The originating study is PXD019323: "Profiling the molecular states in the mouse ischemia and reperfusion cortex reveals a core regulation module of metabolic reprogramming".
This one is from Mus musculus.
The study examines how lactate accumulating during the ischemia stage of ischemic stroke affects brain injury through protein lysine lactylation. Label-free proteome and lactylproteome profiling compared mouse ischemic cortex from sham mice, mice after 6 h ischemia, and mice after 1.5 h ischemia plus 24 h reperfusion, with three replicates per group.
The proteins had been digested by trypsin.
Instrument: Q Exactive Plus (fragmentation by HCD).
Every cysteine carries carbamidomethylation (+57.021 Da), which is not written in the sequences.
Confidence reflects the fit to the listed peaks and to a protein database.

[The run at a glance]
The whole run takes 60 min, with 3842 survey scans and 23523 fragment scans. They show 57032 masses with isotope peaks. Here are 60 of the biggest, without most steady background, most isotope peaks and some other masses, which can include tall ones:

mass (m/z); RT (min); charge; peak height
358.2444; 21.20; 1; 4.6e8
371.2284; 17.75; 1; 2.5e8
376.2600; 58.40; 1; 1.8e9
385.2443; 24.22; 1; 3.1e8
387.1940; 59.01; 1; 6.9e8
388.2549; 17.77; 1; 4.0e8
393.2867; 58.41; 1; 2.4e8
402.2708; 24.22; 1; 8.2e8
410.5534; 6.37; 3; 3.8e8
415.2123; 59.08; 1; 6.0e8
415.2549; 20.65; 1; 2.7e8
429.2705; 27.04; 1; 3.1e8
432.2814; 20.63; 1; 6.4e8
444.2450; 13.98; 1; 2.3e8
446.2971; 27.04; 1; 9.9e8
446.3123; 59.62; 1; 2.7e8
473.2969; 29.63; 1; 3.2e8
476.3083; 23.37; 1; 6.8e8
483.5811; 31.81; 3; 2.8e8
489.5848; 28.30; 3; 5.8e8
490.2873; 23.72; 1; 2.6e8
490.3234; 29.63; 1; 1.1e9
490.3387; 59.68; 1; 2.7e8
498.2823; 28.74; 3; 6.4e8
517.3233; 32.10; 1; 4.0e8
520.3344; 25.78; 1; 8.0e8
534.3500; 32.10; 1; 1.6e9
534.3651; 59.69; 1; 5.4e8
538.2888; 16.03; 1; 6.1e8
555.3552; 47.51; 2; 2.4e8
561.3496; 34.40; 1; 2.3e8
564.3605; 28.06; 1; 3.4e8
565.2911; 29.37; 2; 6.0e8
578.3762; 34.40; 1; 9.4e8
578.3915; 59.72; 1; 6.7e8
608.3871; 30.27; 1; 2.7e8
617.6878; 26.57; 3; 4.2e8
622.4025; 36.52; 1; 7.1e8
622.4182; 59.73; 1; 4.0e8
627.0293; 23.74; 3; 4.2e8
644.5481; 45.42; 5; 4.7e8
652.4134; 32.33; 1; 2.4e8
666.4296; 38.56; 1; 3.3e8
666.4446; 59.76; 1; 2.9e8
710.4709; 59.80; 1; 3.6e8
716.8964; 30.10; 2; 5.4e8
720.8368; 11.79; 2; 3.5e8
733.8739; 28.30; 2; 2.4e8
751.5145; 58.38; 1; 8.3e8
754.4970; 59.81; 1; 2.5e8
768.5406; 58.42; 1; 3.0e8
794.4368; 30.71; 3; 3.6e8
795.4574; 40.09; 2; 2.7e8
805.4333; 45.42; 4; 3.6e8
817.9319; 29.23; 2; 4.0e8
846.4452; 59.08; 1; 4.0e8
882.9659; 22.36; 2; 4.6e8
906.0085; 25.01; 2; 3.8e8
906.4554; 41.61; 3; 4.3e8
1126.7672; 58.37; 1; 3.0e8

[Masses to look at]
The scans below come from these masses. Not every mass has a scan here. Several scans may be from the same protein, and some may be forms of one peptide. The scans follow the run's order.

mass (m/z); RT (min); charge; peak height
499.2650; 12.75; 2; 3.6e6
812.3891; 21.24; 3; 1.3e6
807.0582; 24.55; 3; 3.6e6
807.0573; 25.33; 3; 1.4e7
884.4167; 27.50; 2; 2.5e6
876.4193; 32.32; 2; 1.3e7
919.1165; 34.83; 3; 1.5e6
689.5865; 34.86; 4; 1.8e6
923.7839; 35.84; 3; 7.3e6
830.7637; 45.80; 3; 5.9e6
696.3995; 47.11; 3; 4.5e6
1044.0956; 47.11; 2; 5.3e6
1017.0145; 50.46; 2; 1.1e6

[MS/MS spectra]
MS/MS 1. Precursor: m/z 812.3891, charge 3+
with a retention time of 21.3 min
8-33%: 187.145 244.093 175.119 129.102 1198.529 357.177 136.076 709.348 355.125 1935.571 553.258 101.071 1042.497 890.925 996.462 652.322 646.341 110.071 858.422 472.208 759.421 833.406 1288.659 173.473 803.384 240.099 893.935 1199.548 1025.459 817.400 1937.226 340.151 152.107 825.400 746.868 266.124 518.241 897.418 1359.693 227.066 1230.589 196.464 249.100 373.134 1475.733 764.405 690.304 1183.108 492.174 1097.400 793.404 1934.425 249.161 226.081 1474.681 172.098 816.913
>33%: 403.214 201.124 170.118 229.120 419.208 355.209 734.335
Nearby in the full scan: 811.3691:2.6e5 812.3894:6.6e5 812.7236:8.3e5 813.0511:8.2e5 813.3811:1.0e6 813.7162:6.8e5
Rank 1: VEQDLAM[Oxidation]GTDAEGEK[hydroxyisobutyryl]IKDPMR
Confidence: 80%
Source protein: Syntaxin-binding protein 1 (Stxbp1, O08599), if the peptide is right
What each peak is: 175.119 -> y1, 403.214 -> y3, 518.241 -> y4, 646.341 -> y5, 759.421 -> y6, 1288.659 -> y10, 1359.693 -> y11, 229.120 -> b2, 357.177 -> b3, 472.208 -> b4, 340.151 -> b3-NH3, 201.124 -> a2, 355.125 -> int(EQD-H2O), 373.134 -> int(EQD), 101.071 -> Q immonium

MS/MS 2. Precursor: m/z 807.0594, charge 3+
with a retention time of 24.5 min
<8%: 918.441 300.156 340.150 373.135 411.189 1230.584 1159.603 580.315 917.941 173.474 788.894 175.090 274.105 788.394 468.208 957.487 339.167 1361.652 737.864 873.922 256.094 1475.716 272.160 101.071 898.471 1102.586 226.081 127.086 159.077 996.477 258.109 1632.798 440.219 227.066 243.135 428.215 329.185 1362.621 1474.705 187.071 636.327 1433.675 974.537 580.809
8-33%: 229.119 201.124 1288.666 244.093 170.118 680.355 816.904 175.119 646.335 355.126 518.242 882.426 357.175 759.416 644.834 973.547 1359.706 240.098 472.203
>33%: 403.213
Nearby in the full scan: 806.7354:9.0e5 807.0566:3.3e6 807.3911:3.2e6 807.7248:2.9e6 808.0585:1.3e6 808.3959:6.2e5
Rank 1: VEQDLAMGTDAEGEK[hydroxyisobutyryl]IKDPMR
Confidence: 90%
Source protein: Syntaxin-binding protein 1 (Stxbp1, O08599)
What each peak is: 175.119 -> y1, 403.213 -> y3, 518.242 -> y4, 646.335 -> y5, 759.416 -> y6, 973.547 -> y7, 1102.586 -> y8, 1159.603 -> y9, 580.315 -> y9^2, 1288.666 -> y10, 644.834 -> y10^2, 1359.706 -> y11, 680.355 -> y11^2, 1474.705 -> y12, 737.864 -> y12^2, 788.394 -> y13^2, 1632.798 -> y14, 816.904 -> y14^2, 882.426 -> y15^2, 917.941 -> y16^2, 229.119 -> b2, 357.175 -> b3, 472.203 -> b4, 636.327 -> y10-NH3^2, 873.922 -> y15-NH3^2, 339.167 -> b3-H2O, 340.150 -> b3-NH3, 201.124 -> a2, 329.185 -> a3, 159.077 -> int(GT), 187.071 -> int(DA), 240.098 -> int(EQ-H2O), 244.093 -> int(QD), 256.094 -> int(GTD-H2O), 258.109 -> int(EQ), 274.105 -> int(GTD), 300.156 -> int(DLA), 355.126 -> int(EQD-H2O), 373.135 -> int(EQD), 428.215 -> int(QDLA), 101.071 -> Q immonium, 788.894 -> y13^2 M+1, 918.441 -> y16^2 M+1, 1475.716 -> y12 M+1

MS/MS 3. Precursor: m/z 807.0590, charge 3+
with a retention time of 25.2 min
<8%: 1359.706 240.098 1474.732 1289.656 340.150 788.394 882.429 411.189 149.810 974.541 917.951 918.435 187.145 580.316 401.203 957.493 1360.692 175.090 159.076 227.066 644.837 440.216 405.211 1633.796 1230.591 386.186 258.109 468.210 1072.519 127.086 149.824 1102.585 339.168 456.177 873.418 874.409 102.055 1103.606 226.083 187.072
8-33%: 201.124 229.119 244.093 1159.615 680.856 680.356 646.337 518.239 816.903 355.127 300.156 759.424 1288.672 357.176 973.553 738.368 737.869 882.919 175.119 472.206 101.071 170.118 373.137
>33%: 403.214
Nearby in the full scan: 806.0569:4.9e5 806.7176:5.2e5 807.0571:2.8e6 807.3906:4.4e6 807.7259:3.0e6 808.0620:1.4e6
The same precursor as scan 2. The peaks in common include that scan's y11, y11^2, y12, y12^2, y13^2, y14^2, y15^2 and y16^2.
Rank 1: VEQDLAMGTDAEGEK[hydroxyisobutyryl]IKDPMR
Confidence: 90%
Source protein: Syntaxin-binding protein 1 (Stxbp1, O08599)
What each peak is: 175.119 -> y1, 403.214 -> y3, 518.239 -> y4, 646.337 -> y5, 759.424 -> y6, 973.553 -> y7, 1102.585 -> y8, 1159.615 -> y9, 580.316 -> y9^2, 1288.672 -> y10, 644.837 -> y10^2, 1359.706 -> y11, 680.356 -> y11^2, 1474.732 -> y12, 737.869 -> y12^2, 788.394 -> y13^2, 816.903 -> y14^2, 882.429 -> y15^2, 917.951 -> y16^2, 229.119 -> b2, 357.176 -> b3, 472.206 -> b4, 386.186 -> y3-NH3, 873.418 -> y15-H2O^2, 339.168 -> b3-H2O, 340.150 -> b3-NH3, 201.124 -> a2, 159.076 -> int(GT), 187.072 -> int(DA), 240.098 -> int(EQ-H2O), 244.093 -> int(QD), 258.109 -> int(EQ), 300.156 -> int(DLA), 355.127 -> int(EQD-H2O), 373.137 -> int(EQD), 401.203 -> int(GEK[hydroxyisobutyryl]), 101.071 -> Q immonium, 102.055 -> E immonium, 680.856 -> y11^2 M+1, 738.368 -> y12^2 M+1

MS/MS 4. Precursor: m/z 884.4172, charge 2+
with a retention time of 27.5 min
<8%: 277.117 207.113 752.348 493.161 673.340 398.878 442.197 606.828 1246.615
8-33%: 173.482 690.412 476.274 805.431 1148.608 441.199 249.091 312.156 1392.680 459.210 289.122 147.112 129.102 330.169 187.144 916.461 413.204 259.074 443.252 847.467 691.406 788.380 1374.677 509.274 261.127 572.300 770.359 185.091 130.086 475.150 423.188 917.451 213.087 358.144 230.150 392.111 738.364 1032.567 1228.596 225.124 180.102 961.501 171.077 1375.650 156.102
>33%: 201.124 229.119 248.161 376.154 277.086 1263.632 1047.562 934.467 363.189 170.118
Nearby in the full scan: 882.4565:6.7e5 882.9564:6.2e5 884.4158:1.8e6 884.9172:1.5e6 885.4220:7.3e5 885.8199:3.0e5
Rank 1: DIM[Oxidation]EDTIEDK[hydroxyisobutyryl]LDTK
Confidence: 90%
Source protein: Syntaxin-binding protein 1 (Stxbp1, O08599)
What each peak is: 147.112 -> y1, 248.161 -> y2, 363.189 -> y3, 476.274 -> y4, 690.412 -> y5, 805.431 -> y6, 934.467 -> y7, 1047.562 -> y8, 1148.608 -> y9, 1263.632 -> y10, 1392.680 -> y11, 770.359 -> y12^2, 229.119 -> b2, 376.154 -> b3, 129.102 -> y1-H2O, 130.086 -> y1-NH3, 230.150 -> y2-H2O, 916.461 -> y7-H2O, 917.451 -> y7-NH3, 1246.615 -> y10-NH3, 1374.677 -> y11-H2O, 1375.650 -> y11-NH3, 738.364 -> y12-CH4SO^2, 312.156 -> b3-CH4SO, 358.144 -> b3-H2O, 441.199 -> b4-CH4SO, 201.124 -> a2, 249.091 -> int(M[Oxidation]E-CO), 259.074 -> int(M[Oxidation]E-H2O), 261.127 -> int(IM[Oxidation]), 277.086 -> int(M[Oxidation]E), 330.169 -> int(DK[hydroxyisobutyryl]), 392.111 -> int(M[Oxidation]ED), 443.252 -> int(DK[hydroxyisobutyryl]L), 459.210 -> int(EDK[hydroxyisobutyryl]), 493.161 -> int(M[Oxidation]EDT)

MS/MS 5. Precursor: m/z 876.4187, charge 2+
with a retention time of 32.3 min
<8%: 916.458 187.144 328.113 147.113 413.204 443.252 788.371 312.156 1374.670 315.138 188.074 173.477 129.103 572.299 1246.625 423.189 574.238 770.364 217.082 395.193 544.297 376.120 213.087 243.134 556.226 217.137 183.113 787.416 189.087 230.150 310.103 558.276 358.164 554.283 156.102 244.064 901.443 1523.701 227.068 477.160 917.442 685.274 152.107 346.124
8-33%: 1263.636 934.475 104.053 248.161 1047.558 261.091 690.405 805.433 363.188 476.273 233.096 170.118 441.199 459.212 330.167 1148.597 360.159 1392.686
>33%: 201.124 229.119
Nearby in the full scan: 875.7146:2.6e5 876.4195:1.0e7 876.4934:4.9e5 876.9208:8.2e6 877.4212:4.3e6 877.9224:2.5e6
Relative to scan 4, this peptide measures about 16.00 Da lighter. Recurring here: that scan's y4, y5, y6, y7, y8, y9, y10 and y11. Shifted by that mass: that scan's b3 to 360.159.
Rank 1: DIMEDTIEDK[hydroxyisobutyryl]LDTK
Confidence: 90%
Source protein: Syntaxin-binding protein 1 (Stxbp1, O08599)
What each peak is: 147.113 -> y1, 248.161 -> y2, 363.188 -> y3, 476.273 -> y4, 690.405 -> y5, 805.433 -> y6, 934.475 -> y7, 1047.558 -> y8, 1148.597 -> y9, 1263.636 -> y10, 1392.686 -> y11, 229.119 -> b2, 360.159 -> b3, 129.103 -> y1-H2O, 230.150 -> y2-H2O, 787.416 -> y6-H2O, 916.458 -> y7-H2O, 917.442 -> y7-NH3, 1374.670 -> y11-H2O, 201.124 -> a2, 189.087 -> int(DT-CO), 217.082 -> int(DT), 233.096 -> int(ME-CO), 243.134 -> int(IE), 261.091 -> int(ME), 328.113 -> int(EDT-H2O), 330.167 -> int(DK[hydroxyisobutyryl]), 346.124 -> int(EDT), 358.164 -> int(IED), 376.120 -> int(MED), 441.199 -> int(EDK[hydroxyisobutyryl]-H2O), 443.252 -> int(DK[hydroxyisobutyryl]L), 459.212 -> int(EDK[hydroxyisobutyryl]), 544.297 -> int(K[hydroxyisobutyryl]LDT), 558.276 -> int(DK[hydroxyisobutyryl]LD), 104.053 -> M immonium

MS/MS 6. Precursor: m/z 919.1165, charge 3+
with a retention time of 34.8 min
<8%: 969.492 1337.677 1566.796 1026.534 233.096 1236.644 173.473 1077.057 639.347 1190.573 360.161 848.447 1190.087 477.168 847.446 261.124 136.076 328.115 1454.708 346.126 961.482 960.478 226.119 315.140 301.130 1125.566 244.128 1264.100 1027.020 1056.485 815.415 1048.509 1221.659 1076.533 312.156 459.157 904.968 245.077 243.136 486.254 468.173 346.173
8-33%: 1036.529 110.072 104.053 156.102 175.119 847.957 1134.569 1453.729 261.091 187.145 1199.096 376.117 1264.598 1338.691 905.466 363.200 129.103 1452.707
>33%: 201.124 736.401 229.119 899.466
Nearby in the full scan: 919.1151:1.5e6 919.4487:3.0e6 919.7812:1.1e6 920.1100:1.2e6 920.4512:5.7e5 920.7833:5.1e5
Rank 1: DIMEDTIEDKLDTK[Lactyl]HYPYISTR
Confidence: 90%
Source protein: Syntaxin-binding protein 1 (Stxbp1, O08599)
What each peak is: 175.119 -> y1, 363.200 -> y3, 639.347 -> y5, 736.401 -> y6, 899.466 -> y7, 1036.529 -> y8, 1236.644 -> y9, 1337.677 -> y10, 1452.707 -> y11, 847.446 -> y13^2, 904.968 -> y14^2, 969.492 -> y15^2, 1076.533 -> y17^2, 1264.100 -> y20^2, 229.119 -> b2, 360.161 -> b3, 346.173 -> y3-NH3, 960.478 -> y15-H2O^2, 1125.566 -> y18-NH3^2, 1190.087 -> y19-NH3^2, 201.124 -> a2, 233.096 -> int(ME-CO), 243.136 -> int(IE), 244.128 -> int(DK), 245.077 -> int(ED), 261.091 -> int(ME), 261.124 -> int(YP), 301.130 -> int(HY), 328.115 -> int(EDT-H2O), 346.126 -> int(EDT), 376.117 -> int(MED), 477.168 -> int(MEDT), 486.254 -> int(IEDK), 104.053 -> M immonium, 110.072 -> H immonium, 136.076 -> Y immonium, 1264.598 -> y20^2 M+1, 1338.691 -> y10 M+1

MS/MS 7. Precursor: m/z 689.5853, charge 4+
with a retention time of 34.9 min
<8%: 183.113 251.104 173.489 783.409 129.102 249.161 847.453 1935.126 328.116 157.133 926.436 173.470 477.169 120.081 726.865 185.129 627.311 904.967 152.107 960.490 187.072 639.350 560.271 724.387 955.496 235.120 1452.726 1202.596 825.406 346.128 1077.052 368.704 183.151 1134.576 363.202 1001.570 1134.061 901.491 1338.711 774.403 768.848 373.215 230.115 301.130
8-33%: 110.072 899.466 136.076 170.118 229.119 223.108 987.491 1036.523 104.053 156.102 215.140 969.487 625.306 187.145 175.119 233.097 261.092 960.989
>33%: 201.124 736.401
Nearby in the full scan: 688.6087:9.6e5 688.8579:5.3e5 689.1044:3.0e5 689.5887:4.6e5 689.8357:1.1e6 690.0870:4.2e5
The same neutral mass as scan 6, in a different charge state and at about the same time. The peaks in common include scan 6's y5, y6, y7, y8, y11, y13^2, y14^2 and y15^2.
Rank 1: DIMEDTIEDKLDTK[Lactyl]HYPYISTR
Confidence: 85%
Source protein: Syntaxin-binding protein 1 (Stxbp1, O08599)
What each peak is: 175.119 -> y1, 363.202 -> y3, 639.350 -> y5, 736.401 -> y6, 368.704 -> y6^2, 899.466 -> y7, 1036.523 -> y8, 1452.726 -> y11, 726.865 -> y11^2, 783.409 -> y12^2, 847.453 -> y13^2, 904.967 -> y14^2, 969.487 -> y15^2, 1134.061 -> y18^2, 229.119 -> b2, 774.403 -> y12-H2O^2, 960.490 -> y15-H2O^2, 201.124 -> a2, 187.145 -> int(TI-CO), 215.140 -> int(TI), 233.097 -> int(ME-CO), 261.092 -> int(ME), 301.130 -> int(HY), 328.116 -> int(EDT-H2O), 346.128 -> int(EDT), 477.169 -> int(MEDT), 104.053 -> M immonium, 110.072 -> H immonium, 136.076 -> Y immonium, 960.989 -> y15-H2O^2 M+1

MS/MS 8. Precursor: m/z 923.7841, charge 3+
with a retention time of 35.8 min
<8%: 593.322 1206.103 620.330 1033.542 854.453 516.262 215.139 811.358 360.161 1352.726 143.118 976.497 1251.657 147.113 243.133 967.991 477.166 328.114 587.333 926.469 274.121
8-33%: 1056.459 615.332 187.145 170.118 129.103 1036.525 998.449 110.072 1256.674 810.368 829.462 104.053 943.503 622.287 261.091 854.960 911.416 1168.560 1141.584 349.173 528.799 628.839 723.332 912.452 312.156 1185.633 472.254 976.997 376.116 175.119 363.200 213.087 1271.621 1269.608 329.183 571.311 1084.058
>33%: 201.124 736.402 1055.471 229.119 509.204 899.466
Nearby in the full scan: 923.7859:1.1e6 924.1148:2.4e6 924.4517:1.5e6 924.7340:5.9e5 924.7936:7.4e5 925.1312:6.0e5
Rank 1: DIMEDTIEDKLDTK[hydroxyisobutyryl]HYPYISTR
Confidence: 25%
Close rivals: DIMEDTIEDK[hydroxyisobutyryl]LDTKHYPYISTR (prob. 10%)
These differ only in where the modification sits.
Source protein: Syntaxin-binding protein 1 (Stxbp1, O08599), if the peptide is right
What each peak is, assuming the first: 175.119 -> y1, 363.200 -> y3, 736.402 -> y6, 899.466 -> y7, 1036.525 -> y8, 854.453 -> y13^2, 976.497 -> y15^2, 229.119 -> b2, 360.161 -> b3, 967.991 -> y15-NH3^2, 201.124 -> a2, 376.116 -> int(MED), 477.166 -> int(MEDT), 104.053 -> M immonium, 110.072 -> H immonium, 854.960 -> y13^2 M+1, 976.997 -> y15^2 M+1

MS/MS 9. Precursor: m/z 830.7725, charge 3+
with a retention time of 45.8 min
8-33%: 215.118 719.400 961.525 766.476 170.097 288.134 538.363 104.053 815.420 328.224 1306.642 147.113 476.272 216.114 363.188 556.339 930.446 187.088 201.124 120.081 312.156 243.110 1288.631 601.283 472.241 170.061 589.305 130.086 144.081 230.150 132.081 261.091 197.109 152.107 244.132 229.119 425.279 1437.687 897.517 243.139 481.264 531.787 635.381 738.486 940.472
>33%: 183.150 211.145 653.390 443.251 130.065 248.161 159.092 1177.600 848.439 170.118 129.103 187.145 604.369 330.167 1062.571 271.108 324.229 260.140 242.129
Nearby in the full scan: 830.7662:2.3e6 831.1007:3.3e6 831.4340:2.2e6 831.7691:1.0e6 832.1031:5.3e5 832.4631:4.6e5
Relative to scan 5, the neutral mass is about 738.47 Da heavier. Shared peaks include scan 5's y1, y2, y3 and y4.
Rank 1: WTPIIK[hydroxyisobutyryl]DIMEDTIEDKLDTK
Confidence: 80%
Source protein: Syntaxin-binding protein 1 (Stxbp1, O08599), if the peptide is right
What each peak is: 147.113 -> y1, 248.161 -> y2, 363.188 -> y3, 476.272 -> y4, 604.369 -> y5, 719.400 -> y6, 848.439 -> y7, 961.525 -> y8, 481.264 -> y8^2, 1062.571 -> y9, 531.787 -> y9^2, 1177.600 -> y10, 589.305 -> y10^2, 1306.642 -> y11, 1437.687 -> y12, 940.472 -> y15^2, 288.134 -> b2, 129.103 -> y1-H2O, 130.086 -> y1-NH3, 230.150 -> y2-H2O, 1288.631 -> y11-H2O, 260.140 -> a2, 312.156 -> int(DTI-H2O), 324.229 -> int(PII), 330.167 -> int(DTI), 425.279 -> int(TPII), 443.251 -> int(IK[hydroxyisobutyryl]D), 472.241 -> int(DKLD), 538.363 -> int(PIIK[hydroxyisobutyryl]), 556.339 -> int(IIK[hydroxyisobutyryl]D), 653.390 -> int(PIIK[hydroxyisobutyryl]D), 766.476 -> int(PIIK[hydroxyisobutyryl]DI), 104.053 -> M immonium, 159.092 -> W immonium

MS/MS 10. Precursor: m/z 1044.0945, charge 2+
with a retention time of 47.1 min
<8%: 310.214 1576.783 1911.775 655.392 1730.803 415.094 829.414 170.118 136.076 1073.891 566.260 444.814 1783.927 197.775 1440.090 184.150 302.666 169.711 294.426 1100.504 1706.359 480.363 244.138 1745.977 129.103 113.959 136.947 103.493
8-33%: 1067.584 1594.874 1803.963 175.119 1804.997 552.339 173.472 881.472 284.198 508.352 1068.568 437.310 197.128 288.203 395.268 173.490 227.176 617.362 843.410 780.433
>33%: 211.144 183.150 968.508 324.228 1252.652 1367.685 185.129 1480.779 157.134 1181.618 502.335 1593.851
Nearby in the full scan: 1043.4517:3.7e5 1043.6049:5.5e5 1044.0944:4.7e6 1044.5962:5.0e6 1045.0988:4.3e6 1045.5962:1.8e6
Rank 1: AIVPILLDANVSTYDK[hydroxyisobutyryl]IR
Confidence: 90%
Source protein: Syntaxin-binding protein 1 (Stxbp1, O08599)
What each peak is: 175.119 -> y1, 288.203 -> y2, 502.335 -> y3, 617.362 -> y4, 780.433 -> y5, 881.472 -> y6, 968.508 -> y7, 1067.584 -> y8, 1181.618 -> y9, 1252.652 -> y10, 1367.685 -> y11, 1480.779 -> y12, 1593.851 -> y13, 185.129 -> b2, 284.198 -> b3, 157.134 -> a2, 183.150 -> int(PI-CO), 197.128 -> int(VP), 211.144 -> int(PI), 227.176 -> int(IL), 310.214 -> int(IVP), 324.228 -> int(PIL), 437.310 -> int(PILL), 552.339 -> int(PILLD), 136.076 -> Y immonium

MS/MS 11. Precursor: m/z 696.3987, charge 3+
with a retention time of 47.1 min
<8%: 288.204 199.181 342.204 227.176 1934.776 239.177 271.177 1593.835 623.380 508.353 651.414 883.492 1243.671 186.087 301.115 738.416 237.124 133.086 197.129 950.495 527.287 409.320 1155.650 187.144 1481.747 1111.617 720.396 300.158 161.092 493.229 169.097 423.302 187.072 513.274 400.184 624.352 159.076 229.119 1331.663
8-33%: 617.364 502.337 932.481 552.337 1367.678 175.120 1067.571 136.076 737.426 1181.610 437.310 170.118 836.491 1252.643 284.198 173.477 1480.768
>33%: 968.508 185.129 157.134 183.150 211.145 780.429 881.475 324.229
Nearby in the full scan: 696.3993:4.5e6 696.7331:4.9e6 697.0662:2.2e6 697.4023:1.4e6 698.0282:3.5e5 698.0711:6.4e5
Same neutral mass as scan 10, at another charge and at about the same time. Shared peaks include that scan's y6, y7, y8, y9, y10, y11, y12 and y13.
Rank 1: AIVPILLDANVSTYDK[hydroxyisobutyryl]IR
Confidence: 90%
Source protein: Syntaxin-binding protein 1 (Stxbp1, O08599)
What each peak is: 175.120 -> y1, 288.204 -> y2, 502.337 -> y3, 617.364 -> y4, 780.429 -> y5, 881.475 -> y6, 968.508 -> y7, 1067.571 -> y8, 1181.610 -> y9, 1252.643 -> y10, 1367.678 -> y11, 1480.768 -> y12, 1593.835 -> y13, 185.129 -> b2, 284.198 -> b3, 271.177 -> y2-NH3, 950.495 -> y7-H2O, 157.134 -> a2, 159.076 -> int(DA-CO), 183.150 -> int(PI-CO), 186.087 -> int(AN), 187.072 -> int(DA), 197.129 -> int(VP), 199.181 -> int(IL-CO), 211.145 -> int(PI), 227.176 -> int(IL), 229.119 -> int(LD), 300.158 -> int(LDA), 301.115 -> int(DAN), 324.229 -> int(PIL), 342.204 -> int(LLD), 400.184 -> int(DANV), 437.310 -> int(PILL), 493.229 -> int(YDK[hydroxyisobutyryl]), 552.337 -> int(PILLD), 623.380 -> int(PILLDA), 136.076 -> Y immonium

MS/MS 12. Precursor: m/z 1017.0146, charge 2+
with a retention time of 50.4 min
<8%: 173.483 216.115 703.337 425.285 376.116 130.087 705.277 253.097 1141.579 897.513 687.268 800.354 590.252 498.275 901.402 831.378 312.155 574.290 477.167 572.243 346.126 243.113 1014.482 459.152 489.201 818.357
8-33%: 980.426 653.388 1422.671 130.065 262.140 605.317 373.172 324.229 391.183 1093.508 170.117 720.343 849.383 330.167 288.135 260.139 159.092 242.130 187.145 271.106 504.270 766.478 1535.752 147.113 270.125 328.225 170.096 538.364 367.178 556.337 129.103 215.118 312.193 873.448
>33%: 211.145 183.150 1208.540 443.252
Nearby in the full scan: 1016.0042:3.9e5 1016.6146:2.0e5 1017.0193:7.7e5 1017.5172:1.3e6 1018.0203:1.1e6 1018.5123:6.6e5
Rank 1: WTPIIK[hydroxyisobutyryl]DIMEDTIEDK
Confidence: 90%
Source protein: Syntaxin-binding protein 1 (Stxbp1, O08599)
What each peak is: 147.113 -> y1, 262.140 -> y2, 391.183 -> y3, 504.270 -> y4, 605.317 -> y5, 720.343 -> y6, 849.383 -> y7, 980.426 -> y8, 1093.508 -> y9, 1208.540 -> y10, 1422.671 -> y11, 1535.752 -> y12, 873.448 -> y14^2, 288.135 -> b2, 498.275 -> b4, 129.103 -> y1-H2O, 130.087 -> y1-NH3, 373.172 -> y3-H2O, 831.378 -> y7-H2O, 270.125 -> b2-H2O, 367.178 -> b3-H2O, 260.139 -> a2, 312.155 -> int(DTI-H2O), 312.193 -> int(TPI), 324.229 -> int(PII), 330.167 -> int(DTI), 346.126 -> int(EDT), 376.116 -> int(MED), 443.252 -> int(IK[hydroxyisobutyryl]D), 477.167 -> int(MEDT), 489.201 -> int(DIME), 538.364 -> int(PIIK[hydroxyisobutyryl]), 556.337 -> int(IIK[hydroxyisobutyryl]D), 574.290 -> int(K[hydroxyisobutyryl]DIM), 653.388 -> int(PIIK[hydroxyisobutyryl]D), 766.478 -> int(PIIK[hydroxyisobutyryl]DI), 159.092 -> W immonium

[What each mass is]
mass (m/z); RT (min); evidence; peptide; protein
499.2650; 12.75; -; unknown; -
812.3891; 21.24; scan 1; VEQDLAM[Oxidation]GTDAEGEK[hydroxyisobutyryl]IKDPMR (uncertain); Stxbp1, if the peptide is right
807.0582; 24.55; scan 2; VEQDLAMGTDAEGEK[hydroxyisobutyryl]IKDPMR; Stxbp1
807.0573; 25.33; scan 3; VEQDLAMGTDAEGEK[hydroxyisobutyryl]IKDPMR; Stxbp1
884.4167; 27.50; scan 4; DIM[Oxidation]EDTIEDK[hydroxyisobutyryl]LDTK; Stxbp1
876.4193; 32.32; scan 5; DIMEDTIEDK[hydroxyisobutyryl]LDTK; Stxbp1
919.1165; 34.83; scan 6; DIMEDTIEDKLDTK[Lactyl]HYPYISTR; Stxbp1
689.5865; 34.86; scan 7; DIMEDTIEDKLDTK[Lactyl]HYPYISTR; Stxbp1
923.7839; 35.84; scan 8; DIMEDTIEDKLDTK[hydroxyisobutyryl]HYPYISTR (only a guess); Stxbp1, if the peptide is right
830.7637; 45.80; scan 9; WTPIIK[hydroxyisobutyryl]DIMEDTIEDKLDTK (uncertain); Stxbp1, if the peptide is right
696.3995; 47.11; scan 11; AIVPILLDANVSTYDK[hydroxyisobutyryl]IR; Stxbp1
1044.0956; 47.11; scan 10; AIVPILLDANVSTYDK[hydroxyisobutyryl]IR; Stxbp1
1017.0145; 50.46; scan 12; WTPIIK[hydroxyisobutyryl]DIMEDTIEDK; Stxbp1

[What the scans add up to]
- Scans 2, 3, 4, 5, 6, 7, 10, 11 and 12: 5 peptides of Syntaxin-binding protein 1 (Stxbp1, O08599). These scans cover residues 368-406 and 478-505 of its 594 residues. Scans 1, 8 and 9 may belong here too.